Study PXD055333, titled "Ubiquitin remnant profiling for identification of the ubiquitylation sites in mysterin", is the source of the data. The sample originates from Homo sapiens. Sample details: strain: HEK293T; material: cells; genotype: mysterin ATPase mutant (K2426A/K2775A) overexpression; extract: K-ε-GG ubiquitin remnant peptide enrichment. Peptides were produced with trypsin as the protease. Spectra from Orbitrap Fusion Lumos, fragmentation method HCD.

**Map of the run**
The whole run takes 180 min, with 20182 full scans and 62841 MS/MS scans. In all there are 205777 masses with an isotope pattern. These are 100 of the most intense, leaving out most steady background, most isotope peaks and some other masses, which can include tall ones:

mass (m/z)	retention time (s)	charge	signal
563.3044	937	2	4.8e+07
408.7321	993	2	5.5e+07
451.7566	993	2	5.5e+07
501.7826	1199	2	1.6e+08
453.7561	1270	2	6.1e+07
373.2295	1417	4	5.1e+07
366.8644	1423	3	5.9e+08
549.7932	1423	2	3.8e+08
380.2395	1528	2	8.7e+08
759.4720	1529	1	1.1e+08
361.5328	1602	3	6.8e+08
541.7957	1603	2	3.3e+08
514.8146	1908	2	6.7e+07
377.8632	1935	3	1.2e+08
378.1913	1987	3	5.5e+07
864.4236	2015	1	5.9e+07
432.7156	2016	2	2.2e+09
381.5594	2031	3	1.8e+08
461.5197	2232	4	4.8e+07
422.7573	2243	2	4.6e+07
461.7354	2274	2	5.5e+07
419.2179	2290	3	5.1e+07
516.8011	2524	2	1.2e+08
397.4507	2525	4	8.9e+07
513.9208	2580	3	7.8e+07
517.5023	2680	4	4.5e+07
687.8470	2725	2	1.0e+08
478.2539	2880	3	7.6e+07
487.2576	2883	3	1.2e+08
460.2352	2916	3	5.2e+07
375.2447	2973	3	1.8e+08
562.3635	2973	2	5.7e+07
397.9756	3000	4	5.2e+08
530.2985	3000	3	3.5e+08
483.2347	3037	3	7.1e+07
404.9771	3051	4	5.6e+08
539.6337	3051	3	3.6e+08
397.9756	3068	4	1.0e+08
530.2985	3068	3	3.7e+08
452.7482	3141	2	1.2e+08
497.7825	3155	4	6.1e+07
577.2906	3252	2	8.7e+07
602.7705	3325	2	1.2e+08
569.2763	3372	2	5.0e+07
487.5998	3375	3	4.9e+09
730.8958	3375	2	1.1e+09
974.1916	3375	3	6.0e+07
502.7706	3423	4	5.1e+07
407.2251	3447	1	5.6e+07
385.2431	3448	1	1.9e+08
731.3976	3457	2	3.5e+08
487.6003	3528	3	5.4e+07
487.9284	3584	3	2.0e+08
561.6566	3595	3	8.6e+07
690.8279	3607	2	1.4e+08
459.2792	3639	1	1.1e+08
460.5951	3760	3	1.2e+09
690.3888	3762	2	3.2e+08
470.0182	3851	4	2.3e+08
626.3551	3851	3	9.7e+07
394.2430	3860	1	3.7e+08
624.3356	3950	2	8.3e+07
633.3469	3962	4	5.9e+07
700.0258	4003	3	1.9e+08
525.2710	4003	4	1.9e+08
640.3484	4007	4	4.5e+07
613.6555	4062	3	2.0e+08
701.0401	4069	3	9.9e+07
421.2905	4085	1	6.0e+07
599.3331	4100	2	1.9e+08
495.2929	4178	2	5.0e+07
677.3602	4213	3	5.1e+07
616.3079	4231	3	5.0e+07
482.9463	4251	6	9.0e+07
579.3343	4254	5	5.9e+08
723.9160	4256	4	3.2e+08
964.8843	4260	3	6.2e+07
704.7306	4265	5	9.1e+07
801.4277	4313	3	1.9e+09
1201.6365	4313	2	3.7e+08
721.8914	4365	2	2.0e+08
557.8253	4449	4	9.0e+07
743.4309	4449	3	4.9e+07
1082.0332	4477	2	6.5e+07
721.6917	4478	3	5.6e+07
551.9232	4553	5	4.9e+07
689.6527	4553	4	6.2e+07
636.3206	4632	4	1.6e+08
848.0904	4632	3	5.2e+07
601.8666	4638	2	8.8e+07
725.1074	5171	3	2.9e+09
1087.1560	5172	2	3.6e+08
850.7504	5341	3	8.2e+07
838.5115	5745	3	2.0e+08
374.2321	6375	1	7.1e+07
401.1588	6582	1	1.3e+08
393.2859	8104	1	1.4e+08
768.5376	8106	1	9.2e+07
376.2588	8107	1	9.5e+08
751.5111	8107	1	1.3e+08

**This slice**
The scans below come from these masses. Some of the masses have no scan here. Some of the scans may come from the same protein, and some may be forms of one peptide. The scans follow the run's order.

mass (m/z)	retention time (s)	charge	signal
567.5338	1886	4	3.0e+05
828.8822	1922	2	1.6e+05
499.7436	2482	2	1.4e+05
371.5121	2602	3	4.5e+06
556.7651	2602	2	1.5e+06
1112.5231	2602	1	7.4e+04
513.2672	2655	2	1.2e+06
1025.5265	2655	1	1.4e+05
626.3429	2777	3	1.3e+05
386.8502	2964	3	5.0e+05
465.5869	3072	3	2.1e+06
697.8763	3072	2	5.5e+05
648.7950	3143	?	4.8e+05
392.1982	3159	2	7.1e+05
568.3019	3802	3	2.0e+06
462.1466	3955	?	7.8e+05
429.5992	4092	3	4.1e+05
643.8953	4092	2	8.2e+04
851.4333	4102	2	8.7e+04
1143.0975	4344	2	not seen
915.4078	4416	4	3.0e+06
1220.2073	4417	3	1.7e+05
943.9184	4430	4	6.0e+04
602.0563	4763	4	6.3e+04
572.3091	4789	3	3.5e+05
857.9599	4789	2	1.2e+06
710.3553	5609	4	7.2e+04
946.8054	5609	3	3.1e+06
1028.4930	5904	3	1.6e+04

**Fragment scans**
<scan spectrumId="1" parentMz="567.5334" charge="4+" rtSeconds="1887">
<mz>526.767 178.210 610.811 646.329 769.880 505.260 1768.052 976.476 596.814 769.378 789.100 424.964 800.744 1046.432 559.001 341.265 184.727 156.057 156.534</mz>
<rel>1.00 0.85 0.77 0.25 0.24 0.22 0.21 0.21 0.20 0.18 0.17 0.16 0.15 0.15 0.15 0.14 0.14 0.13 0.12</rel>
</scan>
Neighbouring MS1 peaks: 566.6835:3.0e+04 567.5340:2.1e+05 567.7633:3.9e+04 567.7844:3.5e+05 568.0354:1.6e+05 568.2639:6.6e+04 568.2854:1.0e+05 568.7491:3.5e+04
Assigned peaks: 505.260 y4, 526.767 b13 2+, 610.811 b15 2+, 646.329 b16 2+, 976.476 y8
Possible sequences:
- KAEGGGGGGRPGAPAAGDGK(+114.04)TEQK (prob. 60%)

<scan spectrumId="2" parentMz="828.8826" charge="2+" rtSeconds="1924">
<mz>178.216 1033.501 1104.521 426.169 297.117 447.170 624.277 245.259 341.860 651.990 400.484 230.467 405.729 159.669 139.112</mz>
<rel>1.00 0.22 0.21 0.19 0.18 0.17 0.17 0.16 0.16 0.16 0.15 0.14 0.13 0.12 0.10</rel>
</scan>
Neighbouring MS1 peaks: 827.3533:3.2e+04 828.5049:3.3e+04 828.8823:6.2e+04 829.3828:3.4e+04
Assigned peaks: 297.117 b3, 624.277 b6, 1033.501 y9, 1104.521 y10
Possible sequences:
- (-17.03)-QGQQQAGGDGK(+114.04)TEQK (prob. 55%)

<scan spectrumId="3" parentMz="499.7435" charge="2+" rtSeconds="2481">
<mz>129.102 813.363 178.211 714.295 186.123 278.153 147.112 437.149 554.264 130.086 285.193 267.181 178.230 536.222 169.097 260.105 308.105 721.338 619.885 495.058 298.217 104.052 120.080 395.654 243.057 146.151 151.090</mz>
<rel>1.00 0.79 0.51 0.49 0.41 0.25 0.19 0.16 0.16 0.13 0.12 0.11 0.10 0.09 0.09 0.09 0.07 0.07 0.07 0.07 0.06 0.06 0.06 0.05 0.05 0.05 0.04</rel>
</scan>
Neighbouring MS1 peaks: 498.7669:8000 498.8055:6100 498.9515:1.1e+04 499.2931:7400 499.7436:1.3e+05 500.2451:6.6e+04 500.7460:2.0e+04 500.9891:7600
Assigned peaks: 104.052 imm(M), 120.080 imm(F), 129.102 y1-H2O, 130.086 y1-NH3, 147.112 y1, 169.097 b2-NH3, 186.123 b2, 260.105 int(VC(+57.02)), 267.181 b3-H2O, 278.153 y2, 285.193 b3, 308.105 int(C(+57.02)F), 437.149 int(C(+57.02)FE), 554.264 y4, 714.295 y5, 721.338 b6, 813.363 y6
Possible sequences:
- GKVC(+57.02)FEMK (prob. 99%)

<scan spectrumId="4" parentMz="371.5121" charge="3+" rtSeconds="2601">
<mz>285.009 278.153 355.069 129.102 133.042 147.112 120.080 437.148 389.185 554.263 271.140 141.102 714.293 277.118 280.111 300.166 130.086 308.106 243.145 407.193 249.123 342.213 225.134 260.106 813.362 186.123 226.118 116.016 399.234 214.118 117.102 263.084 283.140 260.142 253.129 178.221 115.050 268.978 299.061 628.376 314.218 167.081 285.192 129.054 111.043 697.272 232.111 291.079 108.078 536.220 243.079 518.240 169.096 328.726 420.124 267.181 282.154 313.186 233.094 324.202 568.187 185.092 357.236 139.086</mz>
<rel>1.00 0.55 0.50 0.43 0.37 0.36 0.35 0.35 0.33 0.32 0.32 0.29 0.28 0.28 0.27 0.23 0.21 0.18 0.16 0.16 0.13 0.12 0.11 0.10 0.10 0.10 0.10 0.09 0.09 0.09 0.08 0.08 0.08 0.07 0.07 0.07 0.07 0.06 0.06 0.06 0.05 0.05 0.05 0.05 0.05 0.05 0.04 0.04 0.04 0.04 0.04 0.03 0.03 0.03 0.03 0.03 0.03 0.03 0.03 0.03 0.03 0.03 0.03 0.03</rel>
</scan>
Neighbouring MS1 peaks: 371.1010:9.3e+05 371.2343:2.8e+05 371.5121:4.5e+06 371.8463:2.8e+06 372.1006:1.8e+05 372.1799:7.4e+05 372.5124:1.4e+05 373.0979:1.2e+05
Against scan 3, the neutral mass is about 114.04 Da heavier. Shared peaks include scan 3's y1, y2, y4, y5 and y6. Moved by the same mass: that scan's b2 to 300.166, b3 to 399.234.
Assigned peaks: 120.080 imm(F), 129.102 y1-H2O, 130.086 y1-NH3, 133.042 imm(C(cam)), 147.112 y1, 260.142 y2-H2O, 278.153 y2, 282.154 b2-H2O, 283.140 b2-NH3, 300.166 b2, 389.185 y3-H2O, 399.234 b3, 407.193 y3, 437.148 int(C(+57.02)FE), 536.220 int(VC(+57.02)FE), 554.263 y4, 568.187 int(C(+57.02)FEM), 697.272 y5-NH3, 714.293 y5, 813.362 y6
Possible sequences:
- GK(+114.04)VC(+57.02)FEMK (prob. 99%)

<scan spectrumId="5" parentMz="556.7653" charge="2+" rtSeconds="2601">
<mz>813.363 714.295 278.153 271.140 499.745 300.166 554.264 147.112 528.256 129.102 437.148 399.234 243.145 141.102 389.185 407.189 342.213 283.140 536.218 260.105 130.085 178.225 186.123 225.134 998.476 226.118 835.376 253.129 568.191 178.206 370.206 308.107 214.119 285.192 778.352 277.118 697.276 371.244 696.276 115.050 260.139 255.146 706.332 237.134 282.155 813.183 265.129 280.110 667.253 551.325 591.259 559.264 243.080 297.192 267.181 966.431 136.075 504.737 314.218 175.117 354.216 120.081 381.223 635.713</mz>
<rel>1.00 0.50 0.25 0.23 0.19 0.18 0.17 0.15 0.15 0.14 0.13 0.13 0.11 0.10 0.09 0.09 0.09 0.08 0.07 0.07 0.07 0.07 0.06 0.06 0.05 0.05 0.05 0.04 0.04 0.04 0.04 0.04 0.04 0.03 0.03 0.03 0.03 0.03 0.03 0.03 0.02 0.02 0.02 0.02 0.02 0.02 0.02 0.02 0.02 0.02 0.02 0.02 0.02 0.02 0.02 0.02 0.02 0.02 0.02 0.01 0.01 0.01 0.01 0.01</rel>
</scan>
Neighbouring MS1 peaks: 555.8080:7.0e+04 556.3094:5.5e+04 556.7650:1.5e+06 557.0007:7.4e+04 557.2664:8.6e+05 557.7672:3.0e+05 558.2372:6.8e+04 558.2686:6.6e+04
Same neutral mass as scan 4, at another charge and at about the same time. The peaks in common include that scan's b2, b3, y1, y2, y4, y5 and y6.
Assigned peaks: 120.081 imm(F), 129.102 y1-H2O, 130.085 y1-NH3, 147.112 y1, 260.105 int(VC(+57.02)), 277.118 int(FE), 278.153 y2, 280.110 int(C(+57.02)F-CO), 282.155 b2-H2O, 283.140 b2-NH3, 300.166 b2, 308.107 int(C(+57.02)F), 314.218 int(K(+114.04)V-CO), 342.213 int(K(+114.04)V), 371.244 a3, 381.223 b3-H2O, 389.185 y3-H2O, 399.234 b3, 437.148 int(C(+57.02)FE), 528.256 y7 2+, 536.218 int(VC(+57.02)FE), 554.264 y4, 559.264 b4, 568.191 int(C(+57.02)FEM), 706.332 b5, 714.295 y5, 813.363 y6, 835.376 b6
Possible sequences:
- GK(+114.04)VC(+57.02)FEMK (prob. 99%)

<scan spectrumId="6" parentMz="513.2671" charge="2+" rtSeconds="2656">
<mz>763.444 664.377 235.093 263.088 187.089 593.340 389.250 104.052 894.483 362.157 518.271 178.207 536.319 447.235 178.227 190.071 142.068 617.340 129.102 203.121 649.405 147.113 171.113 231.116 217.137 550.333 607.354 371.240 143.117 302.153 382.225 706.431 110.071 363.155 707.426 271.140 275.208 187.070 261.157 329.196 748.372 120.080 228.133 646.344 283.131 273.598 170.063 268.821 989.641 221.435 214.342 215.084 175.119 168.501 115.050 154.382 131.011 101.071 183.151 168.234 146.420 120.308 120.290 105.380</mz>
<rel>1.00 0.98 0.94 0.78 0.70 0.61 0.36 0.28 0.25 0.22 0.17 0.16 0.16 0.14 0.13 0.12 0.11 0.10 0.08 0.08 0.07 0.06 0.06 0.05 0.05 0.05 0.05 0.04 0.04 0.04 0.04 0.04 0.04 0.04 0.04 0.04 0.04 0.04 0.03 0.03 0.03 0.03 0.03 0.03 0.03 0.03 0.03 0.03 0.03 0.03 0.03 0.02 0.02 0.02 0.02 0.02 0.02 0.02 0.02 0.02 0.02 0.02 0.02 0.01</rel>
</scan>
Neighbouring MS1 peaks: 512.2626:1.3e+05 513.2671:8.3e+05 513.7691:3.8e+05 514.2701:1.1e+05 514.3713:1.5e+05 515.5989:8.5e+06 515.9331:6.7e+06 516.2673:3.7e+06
Assigned peaks: 104.052 imm(M), 120.080 imm(F), 129.102 y1-H2O, 143.117 int(VA-CO), 147.113 y1, 171.113 int(VA), 203.121 int(MV-CO), 228.133 int(VAG), 231.116 int(MV), 235.093 a2, 263.088 b2, 302.153 int(MVA), 362.157 b3, 371.240 y2-H2O, 382.225 y6 2+, 389.250 y2, 447.235 int(GFK(+114.04)), 518.271 int(AGFK(+114.04)), 536.319 y3, 593.340 y4, 664.377 y5, 763.444 y6, 894.483 y7
Possible sequences:
- MMVAGFK(+114.04)K (prob. 90%)
- MMVAGFKK(+114.04) (prob. 5%)
The peaks do not settle the modification site.

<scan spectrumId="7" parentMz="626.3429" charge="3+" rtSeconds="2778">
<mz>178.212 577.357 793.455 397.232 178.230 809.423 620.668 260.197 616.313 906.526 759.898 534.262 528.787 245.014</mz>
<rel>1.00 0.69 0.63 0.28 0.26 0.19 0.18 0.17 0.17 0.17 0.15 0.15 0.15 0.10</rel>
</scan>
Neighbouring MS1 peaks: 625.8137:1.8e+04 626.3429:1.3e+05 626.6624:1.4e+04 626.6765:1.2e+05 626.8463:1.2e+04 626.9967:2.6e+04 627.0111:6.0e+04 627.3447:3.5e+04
Assigned peaks: 260.197 y2, 397.232 y7 2+, 620.668 parent-NH3 3+, 793.455 y7, 809.423 b14 2+
Possible sequences:
- K(+114.04)AEVEGKDLPEHAVLK (prob. 35%)
- KAEVEGK(+114.04)DLPEHAVLK (prob. 25%)
The peaks do not settle the modification site.

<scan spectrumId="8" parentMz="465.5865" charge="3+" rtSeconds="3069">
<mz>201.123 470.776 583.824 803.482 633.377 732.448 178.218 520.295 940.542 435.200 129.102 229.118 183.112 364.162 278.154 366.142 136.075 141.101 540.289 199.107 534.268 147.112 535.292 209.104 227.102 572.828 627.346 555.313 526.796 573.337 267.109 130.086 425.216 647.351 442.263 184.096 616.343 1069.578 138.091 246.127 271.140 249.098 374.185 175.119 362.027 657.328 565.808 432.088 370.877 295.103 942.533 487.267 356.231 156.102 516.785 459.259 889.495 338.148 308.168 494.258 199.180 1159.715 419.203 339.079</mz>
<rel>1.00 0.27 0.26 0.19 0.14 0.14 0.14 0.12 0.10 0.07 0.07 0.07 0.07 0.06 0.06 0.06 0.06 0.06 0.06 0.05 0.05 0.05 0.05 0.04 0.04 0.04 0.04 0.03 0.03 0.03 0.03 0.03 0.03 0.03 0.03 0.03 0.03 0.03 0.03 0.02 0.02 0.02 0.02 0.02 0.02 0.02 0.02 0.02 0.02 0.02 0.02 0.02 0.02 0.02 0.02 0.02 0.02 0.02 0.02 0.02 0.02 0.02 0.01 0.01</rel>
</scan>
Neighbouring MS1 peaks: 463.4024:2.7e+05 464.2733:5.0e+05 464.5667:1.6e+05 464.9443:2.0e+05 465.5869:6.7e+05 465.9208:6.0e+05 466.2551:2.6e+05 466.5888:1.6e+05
Assigned peaks: 129.102 y1-H2O, 130.086 y1-NH3, 147.112 y1, 199.107 int(PE-CO), 201.123 a2, 209.104 int(HA), 227.102 int(PE), 229.118 b2, 249.098 int(EH-H2O), 267.109 int(EH), 278.154 y2, 338.148 int(EHA), 356.231 int(LK(+114.04)), 364.162 int(PEH), 374.185 int(K(+114.04)M), 435.200 int(PEHA), 470.776 y7 2+, 487.267 int(LK(+114.04)M), 520.295 y3, 534.268 int(PEHAV), 535.292 y8 2+, 583.824 y9 2+, 616.343 y4-NH3, 633.377 y4, 647.351 int(PEHAVL), 732.448 y5, 803.482 y6, 940.542 y7, 1069.578 y8
Possible sequences:
- DLPEHAVLK(+114.04)MK (prob. 99%)

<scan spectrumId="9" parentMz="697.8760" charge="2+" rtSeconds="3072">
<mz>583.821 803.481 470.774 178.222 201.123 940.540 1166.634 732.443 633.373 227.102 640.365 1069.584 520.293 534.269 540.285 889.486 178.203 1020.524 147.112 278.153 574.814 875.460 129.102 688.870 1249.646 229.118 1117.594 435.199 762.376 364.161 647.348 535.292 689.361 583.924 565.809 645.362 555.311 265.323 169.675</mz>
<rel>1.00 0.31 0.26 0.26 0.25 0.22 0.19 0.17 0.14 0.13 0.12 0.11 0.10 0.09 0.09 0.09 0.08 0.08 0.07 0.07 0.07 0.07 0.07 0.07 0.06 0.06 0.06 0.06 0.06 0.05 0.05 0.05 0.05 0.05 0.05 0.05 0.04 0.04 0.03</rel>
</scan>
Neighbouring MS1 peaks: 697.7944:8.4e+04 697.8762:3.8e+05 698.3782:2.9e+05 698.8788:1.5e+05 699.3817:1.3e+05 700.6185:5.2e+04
Same neutral mass as scan 8, in a different charge state and at about the same time. Shared peaks include that scan's y4, y5, y6, y7, y7 2+, y8, y8 2+ and y9 2+.
Assigned peaks: 129.102 y1-H2O, 147.112 y1, 201.123 a2, 227.102 int(PE), 229.118 b2, 278.153 y2, 364.161 int(PEH), 435.199 int(PEHA), 470.774 y7 2+, 520.293 y3, 534.269 int(PEHAV), 535.292 y8 2+, 574.814 y9-H2O 2+, 583.821 y9 2+, 633.373 y4, 640.365 y10 2+, 647.348 int(PEHAVL), 688.870 parent-H2O 2+, 689.361 parent-NH3 2+, 732.443 y5, 762.376 b7, 803.481 y6, 875.460 b8, 940.540 y7, 1069.584 y8, 1117.594 b9, 1166.634 y9
Possible sequences:
- DLPEHAVLK(+114.04)MK (prob. 99%)

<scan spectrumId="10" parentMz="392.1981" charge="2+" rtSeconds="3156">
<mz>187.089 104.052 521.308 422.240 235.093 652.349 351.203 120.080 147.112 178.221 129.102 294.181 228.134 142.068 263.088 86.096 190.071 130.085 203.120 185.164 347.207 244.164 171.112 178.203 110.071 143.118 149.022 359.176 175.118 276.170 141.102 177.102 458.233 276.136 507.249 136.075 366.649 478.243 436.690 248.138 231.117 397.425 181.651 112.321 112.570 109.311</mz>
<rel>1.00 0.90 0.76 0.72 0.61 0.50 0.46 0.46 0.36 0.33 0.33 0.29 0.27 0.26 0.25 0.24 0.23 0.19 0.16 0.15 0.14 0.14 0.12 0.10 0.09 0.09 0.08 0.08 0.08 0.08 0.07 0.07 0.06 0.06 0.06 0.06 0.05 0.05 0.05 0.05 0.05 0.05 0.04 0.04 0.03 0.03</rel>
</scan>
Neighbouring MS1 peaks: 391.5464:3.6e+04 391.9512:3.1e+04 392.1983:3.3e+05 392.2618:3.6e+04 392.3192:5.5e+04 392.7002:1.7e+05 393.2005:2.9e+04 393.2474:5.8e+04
Compared with scan 6, this peptide measures about 242.14 Da lighter. Recurring here: scan 6's b2 and y1. Moved by the same mass: that scan's y3 to 294.181 (y2 here), y4 to 351.203 (y3 here), y5 to 422.240 (y4 here), y6 to 521.308 (y5 here), y7 to 652.349 (y6 here).
Assigned peaks: 104.052 imm(M), 120.080 imm(F), 129.102 y1-H2O, 130.085 y1-NH3, 143.118 int(VA-CO), 147.112 y1, 171.112 int(VA), 203.120 int(MV-CO), 228.134 int(VAG), 231.117 int(MV), 235.093 a2, 263.088 b2, 276.136 int(AGF), 276.170 y2-H2O, 294.181 y2, 351.203 y3, 359.176 int(MVAG), 422.240 y4, 521.308 y5, 652.349 y6
Possible sequences:
- MMVAGFK (prob. 99%)

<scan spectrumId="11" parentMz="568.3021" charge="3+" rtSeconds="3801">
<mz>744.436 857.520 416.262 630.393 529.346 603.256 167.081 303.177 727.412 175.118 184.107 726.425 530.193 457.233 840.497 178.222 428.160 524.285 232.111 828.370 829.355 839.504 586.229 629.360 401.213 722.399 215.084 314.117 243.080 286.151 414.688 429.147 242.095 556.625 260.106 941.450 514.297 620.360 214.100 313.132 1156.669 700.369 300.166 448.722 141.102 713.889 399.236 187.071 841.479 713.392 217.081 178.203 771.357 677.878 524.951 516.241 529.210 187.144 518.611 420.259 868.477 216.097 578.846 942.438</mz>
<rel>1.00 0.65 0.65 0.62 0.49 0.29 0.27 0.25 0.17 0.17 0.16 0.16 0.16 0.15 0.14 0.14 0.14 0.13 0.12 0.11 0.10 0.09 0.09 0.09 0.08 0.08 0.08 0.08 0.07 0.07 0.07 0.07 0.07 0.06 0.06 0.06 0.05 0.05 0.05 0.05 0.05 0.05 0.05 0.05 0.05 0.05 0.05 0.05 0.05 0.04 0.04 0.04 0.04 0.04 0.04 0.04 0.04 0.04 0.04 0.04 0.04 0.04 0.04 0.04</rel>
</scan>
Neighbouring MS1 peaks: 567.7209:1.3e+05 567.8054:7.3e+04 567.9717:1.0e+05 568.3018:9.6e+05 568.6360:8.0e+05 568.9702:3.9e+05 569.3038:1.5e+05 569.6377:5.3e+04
Assigned peaks: 175.118 y1, 187.071 int(AD), 216.097 int(NT), 217.081 int(DT), 232.111 a2, 242.095 b2-H2O, 243.080 b2-NH3, 260.106 b2, 286.151 y2-NH3, 300.166 int(GK(+114.04)), 303.177 y2, 313.132 b3-H2O, 314.117 b3-NH3, 399.236 y3-NH3, 401.213 int(TGK(+114.04)), 414.688 b7-H2O 2+, 416.262 y3, 420.259 y7-H2O 2+, 428.160 b4-H2O, 429.147 b4-NH3, 514.297 int(TGK(+114.04)L), 516.241 int(DTGK(+114.04)), 529.210 b5-H2O, 529.346 y4, 530.193 b5-NH3, 578.846 y9 2+, 586.229 b6-H2O, 620.360 y10-H2O 2+, 630.393 y5, 677.878 y11-H2O 2+, 713.392 y12-H2O 2+, 713.889 y12-NH3 2+, 722.399 y12 2+, 726.425 y6-H2O, 727.412 y6-NH3, 744.436 y6, 828.370 b7-H2O, 829.355 b7-NH3, 839.504 y7-H2O, 840.497 y7-NH3, 857.520 y7, 941.450 b8-H2O, 942.438 b8-NH3, 1156.669 y9
Possible sequences:
- QMADTGK(+114.04)LNTLLQR (prob. 99%)

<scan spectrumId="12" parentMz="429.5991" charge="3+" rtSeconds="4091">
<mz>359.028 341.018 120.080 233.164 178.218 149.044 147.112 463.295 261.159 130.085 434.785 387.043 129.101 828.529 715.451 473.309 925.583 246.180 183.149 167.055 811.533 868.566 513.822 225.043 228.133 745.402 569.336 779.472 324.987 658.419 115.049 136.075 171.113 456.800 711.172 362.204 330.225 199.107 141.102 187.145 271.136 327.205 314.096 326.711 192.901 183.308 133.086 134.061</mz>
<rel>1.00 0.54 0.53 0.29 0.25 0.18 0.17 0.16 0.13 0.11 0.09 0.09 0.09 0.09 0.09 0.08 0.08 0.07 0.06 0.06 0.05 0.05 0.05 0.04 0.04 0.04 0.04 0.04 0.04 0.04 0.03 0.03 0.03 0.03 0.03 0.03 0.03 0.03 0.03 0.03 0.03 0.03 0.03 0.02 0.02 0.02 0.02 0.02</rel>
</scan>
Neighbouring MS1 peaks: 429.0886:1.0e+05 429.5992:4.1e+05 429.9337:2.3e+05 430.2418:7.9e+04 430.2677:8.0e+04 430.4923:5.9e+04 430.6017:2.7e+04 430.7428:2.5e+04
Assigned peaks: 120.080 imm(F), 129.101 y1-H2O, 130.085 y1-NH3, 147.112 y1, 233.164 a2, 246.180 y2, 261.159 b2, 327.205 int(NLV), 362.204 b3, 463.295 y7 2+, 473.309 y4, 513.822 y8 2+, 569.336 int(K(+114.04)NLV), 715.451 y5, 779.472 int(PLK(+114.04)NLV), 828.529 y6, 925.583 y7
Possible sequences:
- FLTPLK(+114.04)NLVK (prob. 99%)

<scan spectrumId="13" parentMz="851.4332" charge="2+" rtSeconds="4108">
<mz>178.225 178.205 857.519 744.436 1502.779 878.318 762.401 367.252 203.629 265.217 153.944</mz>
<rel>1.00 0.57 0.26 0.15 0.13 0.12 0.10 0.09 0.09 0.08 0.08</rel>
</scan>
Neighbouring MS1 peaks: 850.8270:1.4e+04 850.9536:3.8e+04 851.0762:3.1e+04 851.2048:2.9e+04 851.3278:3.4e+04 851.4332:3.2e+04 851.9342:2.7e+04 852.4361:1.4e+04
Assigned peaks: 744.436 y6, 857.519 y7
Possible sequences:
- (-17.03)-QM(+15.99)ADTGK(+114.04)LNTLLQR (prob. 60%)

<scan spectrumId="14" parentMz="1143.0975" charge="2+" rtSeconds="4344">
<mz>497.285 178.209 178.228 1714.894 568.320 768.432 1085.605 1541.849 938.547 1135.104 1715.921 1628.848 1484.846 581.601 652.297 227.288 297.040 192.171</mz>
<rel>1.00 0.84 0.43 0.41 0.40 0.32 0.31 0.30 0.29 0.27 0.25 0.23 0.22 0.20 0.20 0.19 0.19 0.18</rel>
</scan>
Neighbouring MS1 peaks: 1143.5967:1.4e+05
Assigned peaks: 497.285 y5, 568.320 y6, 768.432 y8, 938.547 y10, 1085.605 y11, 1714.894 y18
Possible sequences:
- EAAGK(+114.04)SSGPTSLFAVTVAPPGAR (prob. 90%)

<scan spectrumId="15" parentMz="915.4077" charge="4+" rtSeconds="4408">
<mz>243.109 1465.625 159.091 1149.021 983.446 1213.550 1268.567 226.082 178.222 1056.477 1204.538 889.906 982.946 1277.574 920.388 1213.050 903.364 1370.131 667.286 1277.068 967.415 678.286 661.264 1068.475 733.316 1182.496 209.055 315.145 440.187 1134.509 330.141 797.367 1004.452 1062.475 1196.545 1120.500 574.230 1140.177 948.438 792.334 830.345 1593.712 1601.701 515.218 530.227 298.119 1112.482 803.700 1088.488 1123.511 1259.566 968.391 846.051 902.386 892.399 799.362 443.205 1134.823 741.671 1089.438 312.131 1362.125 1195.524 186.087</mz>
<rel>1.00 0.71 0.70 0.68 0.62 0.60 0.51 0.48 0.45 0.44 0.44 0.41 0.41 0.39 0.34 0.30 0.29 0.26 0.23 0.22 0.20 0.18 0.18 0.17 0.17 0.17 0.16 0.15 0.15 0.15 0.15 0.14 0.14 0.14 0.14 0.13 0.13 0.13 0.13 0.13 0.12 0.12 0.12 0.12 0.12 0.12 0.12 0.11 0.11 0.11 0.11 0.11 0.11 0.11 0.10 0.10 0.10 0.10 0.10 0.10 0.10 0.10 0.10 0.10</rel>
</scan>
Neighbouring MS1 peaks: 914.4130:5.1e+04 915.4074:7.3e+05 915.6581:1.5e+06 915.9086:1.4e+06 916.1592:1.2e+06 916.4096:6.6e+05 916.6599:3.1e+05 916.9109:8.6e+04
Assigned peaks: 159.091 imm(W), 186.087 int(QG), 226.082 b2-NH3, 243.109 b2, 312.131 b3-H2O, 315.145 int(QW), 330.141 b3, 440.187 b4-H2O, 443.205 int(QWQ), 515.218 b5, 530.227 y4, 661.264 b6-NH3, 667.286 y5, 678.286 b6, 733.316 y11 2+, 792.334 b7, 797.367 y12 2+, 830.345 y6, 889.906 y14 2+, 902.386 b8-H2O, 903.364 b8-NH3, 920.388 b8, 967.415 y7, 982.946 y15 2+, 983.446 y15 2+ M+1, 1056.477 y16 2+, 1088.488 b18-H2O 2+, 1089.438 b9-NH3, 1120.500 y17 2+, 1149.021 y18 2+, 1182.496 y9, 1204.538 y19-NH3 2+, 1213.050 y19 2+, 1213.550 y19 2+ M+1, 1268.567 y20-NH3 2+, 1277.068 y20 2+, 1277.574 y20 2+ M+1, 1370.131 y21 2+, 1465.625 y11, 1593.712 y12
Possible sequences:
- NQSQGYNQWQQGQFWGQKPWSQHYHQGYY (prob. 99%)

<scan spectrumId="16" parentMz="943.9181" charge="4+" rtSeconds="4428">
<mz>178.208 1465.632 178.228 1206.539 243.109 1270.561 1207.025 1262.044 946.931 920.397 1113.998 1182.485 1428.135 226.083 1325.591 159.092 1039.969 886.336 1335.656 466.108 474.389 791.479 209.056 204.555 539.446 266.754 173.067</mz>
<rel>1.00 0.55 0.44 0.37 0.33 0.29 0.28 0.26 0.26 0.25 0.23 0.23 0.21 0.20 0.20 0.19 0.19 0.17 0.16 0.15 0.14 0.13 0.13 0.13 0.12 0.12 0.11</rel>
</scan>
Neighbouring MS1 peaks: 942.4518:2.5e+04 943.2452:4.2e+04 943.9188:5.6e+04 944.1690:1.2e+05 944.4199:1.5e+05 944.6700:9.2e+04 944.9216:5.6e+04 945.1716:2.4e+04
Against scan 15, this peptide measures about 114.04 Da heavier. Recurring here: scan 15's b2, b8, y9 and y11. Shifted by that mass, divided by the ion's charge: scan 15's y14 2+ to 946.931, y15 2+ to 1039.969.
Assigned peaks: 159.092 imm(W), 226.083 b2-NH3, 243.109 b2, 920.397 b8, 946.931 y14 2+, 1039.969 y15 2+, 1182.485 y9, 1325.591 y20-NH3 2+, 1465.632 y11
Possible sequences:
- NQSQGYNQWQQGQFWGQK(+114.04)PWSQHYHQGYY (prob. 60%)

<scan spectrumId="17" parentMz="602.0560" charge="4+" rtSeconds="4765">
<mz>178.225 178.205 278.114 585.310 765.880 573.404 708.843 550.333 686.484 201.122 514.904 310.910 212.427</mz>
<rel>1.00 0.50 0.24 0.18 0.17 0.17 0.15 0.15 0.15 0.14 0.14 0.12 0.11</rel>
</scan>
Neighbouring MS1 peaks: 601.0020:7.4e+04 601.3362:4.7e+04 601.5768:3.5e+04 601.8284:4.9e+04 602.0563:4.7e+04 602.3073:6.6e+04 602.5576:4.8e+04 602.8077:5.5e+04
Assigned peaks: 278.114 b2, 550.333 y5, 585.310 y9 2+
Possible sequences:
- YNILGTNTIMDK(+114.04)M(+15.99)MVAGFKK (prob. 30%)
- YNILGTNTIMDK(+114.04)MM(+15.99)VAGFKK (prob. 25%)
The peaks do not settle the modification site.

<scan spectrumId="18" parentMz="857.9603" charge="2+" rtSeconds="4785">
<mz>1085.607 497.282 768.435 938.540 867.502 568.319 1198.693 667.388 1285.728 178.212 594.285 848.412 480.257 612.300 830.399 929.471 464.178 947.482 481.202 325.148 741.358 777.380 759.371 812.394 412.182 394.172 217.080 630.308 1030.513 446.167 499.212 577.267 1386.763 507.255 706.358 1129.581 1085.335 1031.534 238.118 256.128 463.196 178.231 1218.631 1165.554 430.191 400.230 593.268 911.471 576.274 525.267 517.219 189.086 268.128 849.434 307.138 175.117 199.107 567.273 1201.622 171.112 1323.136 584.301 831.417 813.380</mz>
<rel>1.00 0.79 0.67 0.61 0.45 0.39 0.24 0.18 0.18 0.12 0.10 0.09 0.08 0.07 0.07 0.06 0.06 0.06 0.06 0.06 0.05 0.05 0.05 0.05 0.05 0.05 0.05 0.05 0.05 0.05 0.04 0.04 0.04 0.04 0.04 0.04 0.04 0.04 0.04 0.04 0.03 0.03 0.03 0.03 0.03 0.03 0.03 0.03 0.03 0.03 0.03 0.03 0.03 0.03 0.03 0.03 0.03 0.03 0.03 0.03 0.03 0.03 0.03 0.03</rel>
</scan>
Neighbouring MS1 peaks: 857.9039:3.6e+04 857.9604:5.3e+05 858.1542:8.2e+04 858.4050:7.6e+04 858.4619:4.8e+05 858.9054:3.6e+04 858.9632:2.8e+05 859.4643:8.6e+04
Compared with scan 14, this peptide measures about 570.27 Da lighter. The peaks in common include that scan's y5, y6, y8, y10 and y11.
Assigned peaks: 171.112 int(AV), 175.117 y1, 189.086 int(TS), 199.107 int(PT), 238.118 int(GPT-H2O), 256.128 int(GPT), 400.230 y4, 412.182 b5-H2O, 430.191 b5, 480.257 y5-NH3, 497.282 y5, 499.212 b6-H2O, 517.219 b6, 568.319 y6, 612.300 b7-H2O, 630.308 b7, 667.388 y7, 759.371 b8-H2O, 768.435 y8, 777.380 b8, 830.399 b9-H2O, 848.412 b9, 867.502 y9, 929.471 b10-H2O, 938.540 y10, 947.482 b10, 1030.513 b11-H2O, 1085.607 y11, 1129.581 b12-H2O, 1198.693 y12, 1218.631 b13, 1285.728 y13, 1386.763 y14
Possible sequences:
- SSGPTSLFAVTVAPPGAR (prob. 99%)

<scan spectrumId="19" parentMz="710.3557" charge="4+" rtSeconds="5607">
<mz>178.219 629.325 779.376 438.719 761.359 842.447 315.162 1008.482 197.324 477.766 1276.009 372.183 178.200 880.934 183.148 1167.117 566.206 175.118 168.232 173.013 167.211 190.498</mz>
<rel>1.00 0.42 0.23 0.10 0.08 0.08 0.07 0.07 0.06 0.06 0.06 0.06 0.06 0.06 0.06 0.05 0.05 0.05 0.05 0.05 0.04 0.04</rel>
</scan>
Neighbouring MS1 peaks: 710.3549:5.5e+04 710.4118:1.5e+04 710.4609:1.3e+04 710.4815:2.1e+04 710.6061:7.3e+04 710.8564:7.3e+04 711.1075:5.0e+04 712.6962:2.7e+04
Assigned peaks: 175.118 y1, 315.162 y5 2+, 372.183 b2, 438.719 b6 2+, 629.325 y5, 761.359 b5-H2O, 779.376 b5, 842.447 y7
Possible sequences:
- EK(+114.04)PYFPIPEEYTFIQNVPLEDR (prob. 90%)

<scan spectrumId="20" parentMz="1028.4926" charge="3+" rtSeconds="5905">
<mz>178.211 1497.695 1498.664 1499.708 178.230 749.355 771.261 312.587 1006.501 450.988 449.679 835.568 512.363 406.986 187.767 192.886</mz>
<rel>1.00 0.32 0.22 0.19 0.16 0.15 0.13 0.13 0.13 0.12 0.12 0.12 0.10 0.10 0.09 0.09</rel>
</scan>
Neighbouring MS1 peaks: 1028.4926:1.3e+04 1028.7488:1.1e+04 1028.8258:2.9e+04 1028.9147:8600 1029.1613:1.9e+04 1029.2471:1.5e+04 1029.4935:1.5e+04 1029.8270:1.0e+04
Assigned peaks: 749.355 y13 2+, 1006.501 y9, 1497.695 y13
Possible sequences:
- GK(+114.04)DYFLTISGNYLPSC(+57.02)FGTSLEALC(+57.02)R (prob. 60%)

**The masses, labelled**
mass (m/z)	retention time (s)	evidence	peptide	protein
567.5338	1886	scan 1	KAEGGGGGGRPGAPAAGDGK(+114.04)TEQK (uncertain)	HNRNPU, if the peptide is right
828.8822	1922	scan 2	(-17.03)-QGQQQAGGDGK(+114.04)TEQK (uncertain)	a variant or close relative of HNRNPU, if the peptide is right
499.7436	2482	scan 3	GKVC(+57.02)FEMK	HNRNPU
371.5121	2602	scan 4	GK(+114.04)VC(+57.02)FEMK	HNRNPU
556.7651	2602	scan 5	GK(+114.04)VC(+57.02)FEMK	HNRNPU
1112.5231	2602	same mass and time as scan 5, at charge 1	GK(+114.04)VC(+57.02)FEMK	HNRNPU
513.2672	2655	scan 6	MMVAGFK(+114.04)K (site uncertain)	HNRNPU
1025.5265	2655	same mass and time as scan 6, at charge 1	MMVAGFK(+114.04)K (site uncertain)	HNRNPU
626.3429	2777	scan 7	K(+114.04)AEVEGKDLPEHAVLK (only a guess)	HNRNPU, if the peptide is right
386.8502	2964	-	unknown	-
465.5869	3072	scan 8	DLPEHAVLK(+114.04)MK	HNRNPU
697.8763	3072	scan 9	DLPEHAVLK(+114.04)MK	HNRNPU
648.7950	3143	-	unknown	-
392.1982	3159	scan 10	MMVAGFK	HNRNPU
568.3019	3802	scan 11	QMADTGK(+114.04)LNTLLQR	HNRNPU
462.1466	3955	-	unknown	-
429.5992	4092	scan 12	FLTPLK(+114.04)NLVK	NAA15
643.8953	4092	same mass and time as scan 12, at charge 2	FLTPLK(+114.04)NLVK	NAA15
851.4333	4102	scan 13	(-17.03)-QM(+15.99)ADTGK(+114.04)LNTLLQR (uncertain)	HNRNPU, if the peptide is right
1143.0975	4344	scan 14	EAAGK(+114.04)SSGPTSLFAVTVAPPGAR	HNRNPU
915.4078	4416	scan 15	NQSQGYNQWQQGQFWGQKPWSQHYHQGYY	HNRNPU
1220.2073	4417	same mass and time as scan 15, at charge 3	NQSQGYNQWQQGQFWGQKPWSQHYHQGYY	HNRNPU
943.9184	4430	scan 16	NQSQGYNQWQQGQFWGQK(+114.04)PWSQHYHQGYY (uncertain)	HNRNPU, if the peptide is right
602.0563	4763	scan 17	YNILGTNTIMDK(+114.04)M(+15.99)MVAGFKK (only a guess)	HNRNPU, if the peptide is right
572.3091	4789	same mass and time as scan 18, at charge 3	SSGPTSLFAVTVAPPGAR	HNRNPU
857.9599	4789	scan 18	SSGPTSLFAVTVAPPGAR	HNRNPU
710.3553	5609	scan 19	EK(+114.04)PYFPIPEEYTFIQNVPLEDR	HNRNPU
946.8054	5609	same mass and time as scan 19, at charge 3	EK(+114.04)PYFPIPEEYTFIQNVPLEDR	HNRNPU
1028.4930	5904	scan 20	GK(+114.04)DYFLTISGNYLPSC(+57.02)FGTSLEALC(+57.02)R (uncertain)	OCRL, if the peptide is right

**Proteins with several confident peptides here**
- Scans 3, 4, 5, 6, 8, 9, 10, 11, 14, 15, 18 and 19: 9 peptides of Heterogeneous nuclear ribonucleoprotein U (HNRNPU, Q00839). These scans cover residues 182-204, 332-339, 463-484, 537-558, 627-637 and 797-825 of its 825 residues. Scans 1, 2, 7, 13, 16 and 17 may belong here too.